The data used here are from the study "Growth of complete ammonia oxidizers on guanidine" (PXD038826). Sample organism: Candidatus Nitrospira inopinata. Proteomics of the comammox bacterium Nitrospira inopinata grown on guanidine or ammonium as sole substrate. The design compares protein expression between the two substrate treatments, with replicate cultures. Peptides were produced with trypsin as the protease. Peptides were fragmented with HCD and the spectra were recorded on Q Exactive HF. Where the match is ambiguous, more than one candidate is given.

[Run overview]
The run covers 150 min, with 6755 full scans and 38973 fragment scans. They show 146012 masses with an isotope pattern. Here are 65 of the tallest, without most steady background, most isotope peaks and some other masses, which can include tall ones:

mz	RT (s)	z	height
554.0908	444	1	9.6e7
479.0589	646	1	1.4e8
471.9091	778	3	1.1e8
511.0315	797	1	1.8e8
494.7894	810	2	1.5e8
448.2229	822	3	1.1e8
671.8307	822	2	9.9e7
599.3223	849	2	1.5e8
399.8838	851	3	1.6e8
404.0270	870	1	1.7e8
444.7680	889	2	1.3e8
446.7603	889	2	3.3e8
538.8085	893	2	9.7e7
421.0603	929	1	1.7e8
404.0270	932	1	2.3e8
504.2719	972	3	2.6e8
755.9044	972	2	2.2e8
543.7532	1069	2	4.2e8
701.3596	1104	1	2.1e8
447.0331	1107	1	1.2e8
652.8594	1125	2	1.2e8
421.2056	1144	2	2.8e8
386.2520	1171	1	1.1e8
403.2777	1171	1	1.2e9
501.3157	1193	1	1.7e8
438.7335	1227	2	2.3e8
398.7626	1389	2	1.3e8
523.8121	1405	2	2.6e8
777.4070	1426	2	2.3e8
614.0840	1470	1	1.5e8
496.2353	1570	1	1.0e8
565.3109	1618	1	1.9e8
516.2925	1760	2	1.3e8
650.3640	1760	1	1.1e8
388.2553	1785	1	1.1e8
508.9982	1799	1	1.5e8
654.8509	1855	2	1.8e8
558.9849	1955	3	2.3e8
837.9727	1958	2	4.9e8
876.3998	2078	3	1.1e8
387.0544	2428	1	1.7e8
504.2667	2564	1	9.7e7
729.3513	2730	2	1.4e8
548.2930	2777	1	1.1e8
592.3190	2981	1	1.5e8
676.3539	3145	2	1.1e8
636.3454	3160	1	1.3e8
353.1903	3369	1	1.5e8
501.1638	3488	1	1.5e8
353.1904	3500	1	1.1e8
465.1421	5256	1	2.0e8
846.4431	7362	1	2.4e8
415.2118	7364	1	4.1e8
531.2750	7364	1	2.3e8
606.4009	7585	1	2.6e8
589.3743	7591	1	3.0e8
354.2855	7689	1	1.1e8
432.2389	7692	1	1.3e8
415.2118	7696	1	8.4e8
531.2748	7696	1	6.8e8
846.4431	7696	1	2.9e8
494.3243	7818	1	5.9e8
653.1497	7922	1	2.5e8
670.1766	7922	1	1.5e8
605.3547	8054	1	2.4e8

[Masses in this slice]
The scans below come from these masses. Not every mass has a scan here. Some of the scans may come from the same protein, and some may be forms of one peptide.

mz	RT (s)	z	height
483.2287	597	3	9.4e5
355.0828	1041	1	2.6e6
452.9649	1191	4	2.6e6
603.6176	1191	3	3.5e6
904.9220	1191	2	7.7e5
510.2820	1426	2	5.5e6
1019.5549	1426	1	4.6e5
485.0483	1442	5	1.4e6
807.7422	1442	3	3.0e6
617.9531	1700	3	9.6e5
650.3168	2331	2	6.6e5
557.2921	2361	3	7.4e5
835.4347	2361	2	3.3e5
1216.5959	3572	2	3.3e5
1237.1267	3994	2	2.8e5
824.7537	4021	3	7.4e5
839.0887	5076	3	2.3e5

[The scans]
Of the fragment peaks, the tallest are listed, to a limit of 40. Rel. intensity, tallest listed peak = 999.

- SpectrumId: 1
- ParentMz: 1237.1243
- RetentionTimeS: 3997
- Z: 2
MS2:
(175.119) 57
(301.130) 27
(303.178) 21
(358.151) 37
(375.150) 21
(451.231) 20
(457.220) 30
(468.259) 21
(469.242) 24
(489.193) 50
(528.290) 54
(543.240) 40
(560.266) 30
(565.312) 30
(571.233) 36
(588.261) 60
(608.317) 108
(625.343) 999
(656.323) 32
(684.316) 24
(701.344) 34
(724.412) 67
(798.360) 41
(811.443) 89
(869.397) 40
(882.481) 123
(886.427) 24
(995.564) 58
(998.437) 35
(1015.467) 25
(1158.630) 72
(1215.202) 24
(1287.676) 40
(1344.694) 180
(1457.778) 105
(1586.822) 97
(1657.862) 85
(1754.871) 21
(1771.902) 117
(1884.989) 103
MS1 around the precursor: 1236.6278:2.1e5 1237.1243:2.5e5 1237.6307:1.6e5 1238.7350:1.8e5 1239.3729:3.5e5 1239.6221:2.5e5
Peak annotations: 175.119 [y1], 301.130 [WN internal], 303.178 [y2], 358.151 [GWN internal], 375.150 [b3], 451.231 [PPQQ internal], 457.220 [GWNV internal], 489.193 [b4], 528.290 [y4], 560.266 [a5], 571.233 [b5-NH3], 588.261 [b5], 608.317 [y5-NH3], 625.343 [y5], 684.316 [b6-NH3], 701.344 [b6], 724.412 [y6], 798.360 [b7-NH3], 811.443 [y7], 869.397 [b8-NH3], 882.481 [y8], 886.427 [b8], 995.564 [y9], 998.437 [b9-NH3], 1015.467 [b9], 1158.630 [y10], 1287.676 [y11], 1344.694 [y12], 1457.778 [y13], 1586.822 [y14], 1657.862 [y15], 1754.871 [y16-NH3], 1771.902 [y16], 1884.989 [y17]
Match: MGWNVLNAELGEYIASVPPQQR at M+1
Confidence: almost certain, 99%
Alternative assignments: none in contention

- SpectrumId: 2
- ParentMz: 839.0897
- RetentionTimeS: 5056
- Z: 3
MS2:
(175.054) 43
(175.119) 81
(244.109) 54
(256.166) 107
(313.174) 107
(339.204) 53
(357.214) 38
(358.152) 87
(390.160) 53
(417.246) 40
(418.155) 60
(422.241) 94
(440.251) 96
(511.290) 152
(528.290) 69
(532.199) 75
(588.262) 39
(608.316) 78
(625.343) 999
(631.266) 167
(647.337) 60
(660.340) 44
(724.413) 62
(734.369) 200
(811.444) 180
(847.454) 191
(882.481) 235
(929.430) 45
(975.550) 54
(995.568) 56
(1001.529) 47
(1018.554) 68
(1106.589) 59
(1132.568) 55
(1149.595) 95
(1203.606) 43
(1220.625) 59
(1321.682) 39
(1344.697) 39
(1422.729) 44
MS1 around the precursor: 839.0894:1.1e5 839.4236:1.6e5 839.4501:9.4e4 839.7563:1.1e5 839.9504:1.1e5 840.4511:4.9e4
Peak annotations: 175.054 [b1], 175.119 [y1], 244.109 [GW internal], 313.174 [y5²⁺], 358.152 [GWN internal], 390.160 [a3], 418.155 [b3], 422.241 [VPPQ internal], 528.290 [y4], 532.199 [b4], 608.316 [y5-NH3], 625.343 [y5], 631.266 [b5], 724.413 [y6], 811.444 [y7], 882.481 [y8], 929.430 [b8], 995.568 [y9], 1344.697 [y12]
Match: (carb)-MGWNVLNAELGEYIASVPPQQR
Confidence: highly likely, 90%
Alternative assignments: none in contention

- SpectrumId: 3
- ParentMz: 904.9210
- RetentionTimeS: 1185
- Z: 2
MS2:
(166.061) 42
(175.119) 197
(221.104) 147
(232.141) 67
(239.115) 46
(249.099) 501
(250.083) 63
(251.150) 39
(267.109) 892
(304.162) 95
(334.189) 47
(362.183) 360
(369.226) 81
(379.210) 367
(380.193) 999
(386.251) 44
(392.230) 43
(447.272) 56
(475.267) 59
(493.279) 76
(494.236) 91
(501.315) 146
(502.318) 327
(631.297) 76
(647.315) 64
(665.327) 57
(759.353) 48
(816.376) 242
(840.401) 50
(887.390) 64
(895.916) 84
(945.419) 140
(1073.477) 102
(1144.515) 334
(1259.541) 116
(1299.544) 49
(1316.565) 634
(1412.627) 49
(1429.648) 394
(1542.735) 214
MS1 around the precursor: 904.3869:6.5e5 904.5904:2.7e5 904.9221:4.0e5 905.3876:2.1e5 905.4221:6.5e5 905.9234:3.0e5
Peak annotations: 175.119 [y1], 232.141 [y2], 239.115 [a2], 249.099 [b2-H2O], 251.150 [HL internal], 267.109 [b2], 362.183 [b3-H2O], 379.210 [y3], 380.193 [b3], 475.267 [b4-H2O], 493.279 [b4], 494.236 [y4], 631.297 [y5], 647.315 [b6-H2O], 665.327 [b6], 759.353 [y7], 816.376 [y8], 840.401 [y16²⁺], 895.916 [precursor-H2O²⁺], 945.419 [y9], 1073.477 [y10], 1144.515 [y11], 1259.541 [y12], 1299.544 [y13-NH3], 1316.565 [y13], 1412.627 [b14-H2O], 1429.648 [y14], 1542.735 [y15]
Match: EHLIGDAQEGGAHDFGR
Confidence: almost certain, 99%
Alternative assignments: none in contention

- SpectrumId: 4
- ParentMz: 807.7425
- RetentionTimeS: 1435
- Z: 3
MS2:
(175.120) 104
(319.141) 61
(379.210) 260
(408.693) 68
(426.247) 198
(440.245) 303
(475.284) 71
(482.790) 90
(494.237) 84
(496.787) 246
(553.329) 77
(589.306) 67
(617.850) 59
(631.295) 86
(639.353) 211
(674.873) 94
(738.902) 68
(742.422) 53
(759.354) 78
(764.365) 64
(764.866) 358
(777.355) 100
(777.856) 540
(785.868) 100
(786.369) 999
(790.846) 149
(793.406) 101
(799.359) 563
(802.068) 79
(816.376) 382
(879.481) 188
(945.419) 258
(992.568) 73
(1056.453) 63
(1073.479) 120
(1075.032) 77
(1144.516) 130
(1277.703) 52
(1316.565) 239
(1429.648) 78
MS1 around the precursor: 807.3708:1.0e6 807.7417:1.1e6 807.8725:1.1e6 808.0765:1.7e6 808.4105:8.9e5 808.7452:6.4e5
Against scan 3, this peptide measures about 612.38 Da heavier. The peaks in common include that scan's y5, y7, y8, y9, y10, y11, y13 and y14. Shifted by that mass: scan 3's b2 to 879.481 (b7 here), b3 to 992.568 (b8 here), b6 to 1277.703 (b11 here).
Peak annotations: 175.120 [y1], 379.210 [y3], 408.693 [y8²⁺], 440.245 [b7²⁺], 494.237 [y4], 496.787 [b8²⁺], 553.329 [b9²⁺], 631.295 [y5], 639.353 [b11²⁺], 674.873 [b12²⁺], 738.902 [b13²⁺], 742.422 [b6], 759.354 [y7], 802.068 [precursor-NH3³⁺], 816.376 [y8], 879.481 [b7], 945.419 [y9], 992.568 [b8], 1056.453 [y10-NH3], 1073.479 [y10], 1075.032 [y20²⁺], 1144.516 [y11], 1277.703 [b11], 1316.565 [y13], 1429.648 [y14]
Match: TK(carb)AIREHLIGDAQEGGAHDFGR
Confidence: more likely than not, 65%
Alternative assignments: (carb)-TKAIREHLIGDAQEGGAHDFGR, less likely, 25%
These differ only in where the modification sits.

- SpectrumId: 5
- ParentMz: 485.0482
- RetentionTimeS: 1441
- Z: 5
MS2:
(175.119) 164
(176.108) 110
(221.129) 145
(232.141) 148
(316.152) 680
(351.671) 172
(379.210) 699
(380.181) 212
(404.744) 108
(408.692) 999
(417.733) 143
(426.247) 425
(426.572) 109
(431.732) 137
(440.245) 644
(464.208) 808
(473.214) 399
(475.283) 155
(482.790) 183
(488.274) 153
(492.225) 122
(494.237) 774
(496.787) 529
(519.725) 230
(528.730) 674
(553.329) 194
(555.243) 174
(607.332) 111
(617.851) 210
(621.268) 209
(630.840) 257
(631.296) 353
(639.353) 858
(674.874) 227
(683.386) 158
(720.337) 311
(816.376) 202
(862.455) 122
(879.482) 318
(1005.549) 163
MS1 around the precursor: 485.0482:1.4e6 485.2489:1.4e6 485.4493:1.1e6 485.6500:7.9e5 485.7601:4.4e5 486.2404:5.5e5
Compared with scan 3, this peptide measures about 612.38 Da heavier. Recurring here: scan 3's y1, y2, y3, y4, y5 and y8. Shifted by that mass: that scan's b2 to 879.482 (b7 here).
Peak annotations: 175.119 [y1], 232.141 [y2], 316.152 [y5²⁺], 351.671 [y6²⁺], 379.210 [y3], 380.181 [y7²⁺], 408.692 [y8²⁺], 426.572 [b11³⁺], 431.732 [b7-NH3²⁺], 440.245 [b7²⁺], 464.208 [y9-H2O²⁺], 473.214 [y9²⁺], 488.274 [b8-NH3²⁺], 494.237 [y4], 496.787 [b8²⁺], 528.730 [y10-NH3²⁺], 553.329 [b9²⁺], 621.268 [y12-H2O²⁺], 630.840 [b11-NH3²⁺], 631.296 [y5], 639.353 [b11²⁺], 674.874 [b12²⁺], 816.376 [y8], 862.455 [b7-NH3], 879.482 [b7]
Match: (carb)-TKAIREHLIGDAQEGGAHDFGR
Confidence: more likely than not, 80%
Alternative assignments: something unlisted, less likely, 20%

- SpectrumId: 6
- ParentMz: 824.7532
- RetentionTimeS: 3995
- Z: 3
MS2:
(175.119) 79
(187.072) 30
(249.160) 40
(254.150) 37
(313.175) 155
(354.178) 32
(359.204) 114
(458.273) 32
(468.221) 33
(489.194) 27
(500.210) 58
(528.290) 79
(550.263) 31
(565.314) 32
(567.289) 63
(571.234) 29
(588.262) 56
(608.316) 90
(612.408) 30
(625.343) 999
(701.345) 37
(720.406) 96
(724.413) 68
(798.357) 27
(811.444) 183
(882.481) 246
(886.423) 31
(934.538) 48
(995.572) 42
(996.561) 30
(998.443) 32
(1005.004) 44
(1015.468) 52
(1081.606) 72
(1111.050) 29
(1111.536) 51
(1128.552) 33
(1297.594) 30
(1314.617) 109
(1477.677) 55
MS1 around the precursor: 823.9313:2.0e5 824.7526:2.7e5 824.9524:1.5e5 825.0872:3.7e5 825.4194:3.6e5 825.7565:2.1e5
Against scan 2, this peptide measures about 43.01 Da lighter. The peaks in common include scan 2's y1, y4, y5, y5²⁺, y6, y7, y8 and y9. Shifted by that mass: scan 2's b4 to 489.194, b5 to 588.262, b8 to 886.423.
Peak annotations: 175.119 [y1], 187.072 [GE internal], 313.175 [y5²⁺], 354.178 [PQQ internal], 489.194 [b4], 528.290 [y4], 571.234 [b5-NH3], 588.262 [b5], 608.316 [y5-NH3], 625.343 [y5], 701.345 [b6], 724.413 [y6], 798.357 [b7-NH3], 811.444 [y7], 882.481 [y8], 886.423 [b8], 995.572 [y9], 998.443 [b9-NH3], 1015.468 [b9], 1111.536 [b10-NH3], 1128.552 [b10], 1297.594 [b12-NH3], 1314.617 [b12], 1477.677 [b13]
Match: MGWNVLNAELGEYIASVPPQQR
Confidence: almost certain, 99%
Alternative assignments: none in contention

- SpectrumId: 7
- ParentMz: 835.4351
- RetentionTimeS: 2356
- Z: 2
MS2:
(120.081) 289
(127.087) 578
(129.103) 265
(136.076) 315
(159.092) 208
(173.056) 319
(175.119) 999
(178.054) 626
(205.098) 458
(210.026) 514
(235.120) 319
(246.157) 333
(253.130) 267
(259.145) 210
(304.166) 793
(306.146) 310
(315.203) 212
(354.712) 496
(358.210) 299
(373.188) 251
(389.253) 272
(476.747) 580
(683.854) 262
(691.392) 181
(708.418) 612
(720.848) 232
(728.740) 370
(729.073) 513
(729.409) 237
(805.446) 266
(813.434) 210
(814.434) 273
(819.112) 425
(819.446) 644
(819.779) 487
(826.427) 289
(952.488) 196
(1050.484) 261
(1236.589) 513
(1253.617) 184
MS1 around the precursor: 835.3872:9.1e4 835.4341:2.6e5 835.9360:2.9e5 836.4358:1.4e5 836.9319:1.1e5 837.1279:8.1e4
Peak annotations: 120.081 [imm F], 136.076 [imm Y], 175.119 [y1], 205.098 [b2], 304.166 [b3], 389.253 [y3], 476.747 [y7²⁺], 683.854 [y11²⁺], 691.392 [y5-NH3], 708.418 [y5], 826.427 [precursor-H2O²⁺], 952.488 [y7], 1050.484 [y8-NH3], 1236.589 [y10-NH3], 1253.617 [y10]
Match: FGVISVDEDYRITR
Confidence: almost certain, 99%
Alternative assignments: none in contention

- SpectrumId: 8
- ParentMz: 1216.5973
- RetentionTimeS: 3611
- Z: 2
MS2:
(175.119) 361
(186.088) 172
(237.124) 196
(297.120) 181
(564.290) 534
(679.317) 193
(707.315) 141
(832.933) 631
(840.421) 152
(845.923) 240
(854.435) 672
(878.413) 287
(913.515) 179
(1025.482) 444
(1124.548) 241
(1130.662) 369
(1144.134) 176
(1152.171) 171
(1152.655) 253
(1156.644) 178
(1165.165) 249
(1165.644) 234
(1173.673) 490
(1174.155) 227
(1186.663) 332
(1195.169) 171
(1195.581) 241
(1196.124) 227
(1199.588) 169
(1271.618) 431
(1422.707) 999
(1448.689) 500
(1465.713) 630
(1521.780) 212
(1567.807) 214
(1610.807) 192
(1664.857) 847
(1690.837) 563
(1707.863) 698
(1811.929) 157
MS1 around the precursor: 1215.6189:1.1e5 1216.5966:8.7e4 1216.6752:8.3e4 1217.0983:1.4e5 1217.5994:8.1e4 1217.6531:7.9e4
Peak annotations: 175.119 [y1], 237.124 [a2], 564.290 [y5], 679.317 [y6], 707.315 [b6-H2O], 845.923 [y15-NH3²⁺], 854.435 [y15²⁺], 878.413 [y8], 1025.482 [y9], 1124.548 [y10], 1271.618 [y11], 1610.807 [y14], 1690.837 [y15-NH3], 1707.863 [y15]
Match: TYQGQFPPAK(carb)FVFAQDFQGGR
Confidence: less likely, 35%
Alternative assignments: something unlisted, more likely than not, 65%

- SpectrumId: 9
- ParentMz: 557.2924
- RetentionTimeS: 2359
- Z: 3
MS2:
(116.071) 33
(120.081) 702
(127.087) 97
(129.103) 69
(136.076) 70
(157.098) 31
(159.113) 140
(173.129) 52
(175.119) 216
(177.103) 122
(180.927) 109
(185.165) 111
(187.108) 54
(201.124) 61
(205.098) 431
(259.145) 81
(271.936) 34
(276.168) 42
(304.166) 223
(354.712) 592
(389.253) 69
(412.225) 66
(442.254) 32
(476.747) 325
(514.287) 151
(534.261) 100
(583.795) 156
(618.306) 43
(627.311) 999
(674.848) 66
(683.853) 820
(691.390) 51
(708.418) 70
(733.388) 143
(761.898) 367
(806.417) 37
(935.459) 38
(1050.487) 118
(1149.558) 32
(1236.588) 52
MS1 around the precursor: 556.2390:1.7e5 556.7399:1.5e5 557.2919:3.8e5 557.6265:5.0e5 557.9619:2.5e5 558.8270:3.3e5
Same neutral mass as scan 7, in a different charge state and at about the same time. The peaks in common include that scan's b2, b3, y1, y3, y5, y7²⁺ and y11²⁺.
Peak annotations: 120.081 [imm F], 129.103 [GV-CO internal], 136.076 [imm Y], 157.098 [GV internal], 159.113 [SV-CO internal], 173.129 [IS-CO internal], 175.119 [y1], 177.103 [a2], 187.108 [SV internal], 201.124 [IS internal], 205.098 [b2], 276.168 [y2], 304.166 [b3], 354.712 [y5²⁺], 389.253 [y3], 412.225 [y6²⁺], 476.747 [y7²⁺], 534.261 [y8²⁺], 583.795 [y9²⁺], 618.306 [y10-H2O²⁺], 627.311 [y10²⁺], 674.848 [y11-H2O²⁺], 683.853 [y11²⁺], 691.390 [y5-NH3], 708.418 [y5], 733.388 [y12²⁺], 761.898 [y13²⁺], 806.417 [y6-NH3], 935.459 [y7-NH3], 1050.487 [y8-NH3], 1149.558 [y9-NH3], 1236.588 [y10-NH3]
Match: FGVISVDEDYRITR
Confidence: almost certain, 99%
Alternative assignments: none in contention

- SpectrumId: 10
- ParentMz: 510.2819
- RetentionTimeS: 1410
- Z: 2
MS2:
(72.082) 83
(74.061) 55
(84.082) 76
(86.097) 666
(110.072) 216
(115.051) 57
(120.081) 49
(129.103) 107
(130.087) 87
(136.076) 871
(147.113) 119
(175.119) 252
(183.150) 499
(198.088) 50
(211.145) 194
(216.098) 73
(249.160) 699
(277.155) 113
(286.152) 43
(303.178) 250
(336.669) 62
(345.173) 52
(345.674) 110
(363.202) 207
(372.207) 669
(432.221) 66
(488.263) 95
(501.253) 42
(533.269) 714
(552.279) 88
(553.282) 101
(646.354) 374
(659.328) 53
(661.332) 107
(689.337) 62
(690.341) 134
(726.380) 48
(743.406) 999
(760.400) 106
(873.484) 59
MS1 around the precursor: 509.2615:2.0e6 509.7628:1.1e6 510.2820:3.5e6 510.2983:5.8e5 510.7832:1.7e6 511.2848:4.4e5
Peak annotations: 74.061 [imm T], 86.097 [imm L/I], 136.076 [imm Y], 175.119 [y1], 183.150 [PL-CO internal], 211.145 [PL internal], 249.160 [a2], 277.155 [b2], 286.152 [y2-NH3], 303.178 [y2], 363.202 [y6-H2O²⁺], 372.207 [y6²⁺], 432.221 [y3], 533.269 [y4], 646.354 [y5], 726.380 [y6-NH3], 743.406 [y6]
Match: LYPLTEQR
Confidence: almost certain, 99%
Alternative assignments: none in contention

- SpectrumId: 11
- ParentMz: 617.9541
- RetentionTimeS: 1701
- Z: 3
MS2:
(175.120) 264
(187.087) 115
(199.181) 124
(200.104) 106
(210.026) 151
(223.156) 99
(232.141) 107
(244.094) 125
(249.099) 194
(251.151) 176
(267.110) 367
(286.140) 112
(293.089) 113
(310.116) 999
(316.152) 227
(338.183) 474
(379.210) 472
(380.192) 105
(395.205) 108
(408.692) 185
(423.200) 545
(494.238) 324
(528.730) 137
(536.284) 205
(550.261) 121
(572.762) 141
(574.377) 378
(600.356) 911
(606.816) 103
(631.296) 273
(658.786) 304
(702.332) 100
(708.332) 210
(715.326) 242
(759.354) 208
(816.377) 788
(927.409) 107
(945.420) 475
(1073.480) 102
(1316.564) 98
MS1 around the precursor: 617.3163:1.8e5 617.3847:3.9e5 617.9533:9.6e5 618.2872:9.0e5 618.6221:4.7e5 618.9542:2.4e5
Compared with scan 3, the neutral mass is about 43.01 Da heavier. Shared peaks include scan 3's y3, y4, y5, y7, y8, y9, y10 and y13. Shifted by that mass: that scan's b2 to 310.116, b3 to 423.200, b4 to 536.284, b6 to 708.332.
Peak annotations: 175.120 [y1], 200.104 [AQ internal], 223.156 [HL-CO internal], 232.141 [y2], 244.094 [GDA internal], 251.151 [HL internal], 286.140 [IGD internal], 310.116 [b2], 316.152 [y5²⁺], 379.210 [y3], 395.205 [a3], 408.692 [y8²⁺], 423.200 [b3], 494.238 [y4], 528.730 [y10-NH3²⁺], 536.284 [b4], 572.762 [y11²⁺], 631.296 [y5], 658.786 [y13²⁺], 702.332 [y6], 708.332 [b6], 715.326 [y14²⁺], 759.354 [y7], 816.377 [y8], 927.409 [y9-H2O], 945.420 [y9], 1073.480 [y10], 1316.564 [y13]
Match: (carb)-EHLIGDAQEGGAHDFGR
Confidence: highly likely, 85%
Alternative assignments: something unlisted, less likely, 15%

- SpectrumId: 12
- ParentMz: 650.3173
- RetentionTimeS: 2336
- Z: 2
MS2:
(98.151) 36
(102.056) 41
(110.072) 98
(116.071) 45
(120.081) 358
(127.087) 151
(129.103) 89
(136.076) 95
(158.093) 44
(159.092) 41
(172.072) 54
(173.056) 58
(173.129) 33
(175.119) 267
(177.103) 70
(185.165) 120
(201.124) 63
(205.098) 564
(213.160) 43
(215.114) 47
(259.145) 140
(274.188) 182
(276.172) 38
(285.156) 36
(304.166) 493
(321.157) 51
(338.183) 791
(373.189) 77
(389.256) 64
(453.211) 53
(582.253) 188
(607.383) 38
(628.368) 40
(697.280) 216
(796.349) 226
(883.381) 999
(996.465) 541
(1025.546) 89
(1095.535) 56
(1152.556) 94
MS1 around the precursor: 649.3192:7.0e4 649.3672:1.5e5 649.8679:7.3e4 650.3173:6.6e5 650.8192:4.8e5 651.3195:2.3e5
Relative to scan 9, the neutral mass is about 370.24 Da lighter. Shared peaks include scan 9's b2, b3 and y1. Moved by the same mass: scan 9's y5 to 338.183 (y2 here).
Peak annotations: 102.056 [imm E], 120.081 [imm F], 136.076 [imm Y], 158.093 [y1-NH3], 173.129 [IS-CO internal], 175.119 [y1], 177.103 [a2], 185.165 [VI-CO internal], 201.124 [IS internal], 205.098 [b2], 213.160 [VI internal], 276.172 [a3], 304.166 [b3], 321.157 [y2-NH3], 338.183 [y2], 453.211 [y3], 582.253 [y4], 697.280 [y5], 796.349 [y6], 883.381 [y7], 996.465 [y8], 1095.535 [y9], 1152.556 [y10]
Match: FGVISVDEDYR
Confidence: almost certain, 99%
Alternative assignments: none in contention

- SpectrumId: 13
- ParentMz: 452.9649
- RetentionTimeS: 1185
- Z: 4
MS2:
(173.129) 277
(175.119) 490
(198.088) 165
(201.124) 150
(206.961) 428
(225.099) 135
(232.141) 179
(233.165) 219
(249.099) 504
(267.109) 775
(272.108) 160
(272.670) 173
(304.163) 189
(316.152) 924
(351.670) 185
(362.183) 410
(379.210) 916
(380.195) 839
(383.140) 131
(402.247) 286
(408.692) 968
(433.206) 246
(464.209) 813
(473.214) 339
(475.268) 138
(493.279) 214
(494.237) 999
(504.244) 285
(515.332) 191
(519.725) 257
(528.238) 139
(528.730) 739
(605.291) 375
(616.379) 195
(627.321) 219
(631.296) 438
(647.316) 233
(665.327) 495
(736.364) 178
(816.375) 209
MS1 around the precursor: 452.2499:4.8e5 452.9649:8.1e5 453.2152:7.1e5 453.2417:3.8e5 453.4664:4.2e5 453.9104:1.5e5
The same neutral mass as scan 3, in a different charge state and at about the same time. The peaks in common include that scan's b4, b6, y1, y2, y3, y4, y5 and y8.
Peak annotations: 175.119 [y1], 232.141 [y2], 249.099 [b2-H2O], 267.109 [b2], 316.152 [y5²⁺], 351.670 [y6²⁺], 362.183 [b3-H2O], 379.210 [y3], 380.195 [b3], 408.692 [y8²⁺], 464.209 [y9-H2O²⁺], 473.214 [y9²⁺], 475.268 [b4-H2O], 493.279 [b4], 494.237 [y4], 528.238 [y10-H2O²⁺], 528.730 [y10-NH3²⁺], 631.296 [y5], 647.316 [b6-H2O], 665.327 [b6], 736.364 [b7], 816.375 [y8]
Match: EHLIGDAQEGGAHDFGR
Confidence: almost certain, 99%
Alternative assignments: none in contention

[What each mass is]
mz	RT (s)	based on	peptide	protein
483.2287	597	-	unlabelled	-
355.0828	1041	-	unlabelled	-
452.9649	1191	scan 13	EHLIGDAQEGGAHDFGR	glgC
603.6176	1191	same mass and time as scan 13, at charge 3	EHLIGDAQEGGAHDFGR	glgC
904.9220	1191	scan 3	EHLIGDAQEGGAHDFGR	glgC
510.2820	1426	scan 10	LYPLTEQR	glgC
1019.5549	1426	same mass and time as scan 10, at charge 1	LYPLTEQR	glgC
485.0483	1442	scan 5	(carb)-TKAIREHLIGDAQEGGAHDFGR (uncertain)	glgC, if the peptide is right
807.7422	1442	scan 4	TK(carb)AIREHLIGDAQEGGAHDFGR (site uncertain)	glgC
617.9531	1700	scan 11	(carb)-EHLIGDAQEGGAHDFGR	glgC
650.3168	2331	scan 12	FGVISVDEDYR	glgC
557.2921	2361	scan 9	FGVISVDEDYRITR	glgC
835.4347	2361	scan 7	FGVISVDEDYRITR	glgC
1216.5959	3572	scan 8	TYQGQFPPAK(carb)FVFAQDFQGGR (only a guess)	glgC, if the peptide is right
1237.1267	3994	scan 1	MGWNVLNAELGEYIASVPPQQR at M+1	glgC
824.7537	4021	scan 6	MGWNVLNAELGEYIASVPPQQR	glgC
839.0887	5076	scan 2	(carb)-MGWNVLNAELGEYIASVPPQQR	glgC

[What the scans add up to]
- Scans 1, 2, 3, 4, 6, 7, 9, 10, 11, 12 and 13: 6 peptides of Glucose-1-phosphate adenylyltransferase (glgC, A0A0S4KXV4, Candidatus Nitrospira). These scans cover residues 18-25, 71-92, 162-175 and 204-225 of its 413 residues. Scans 5 and 8 may belong here too.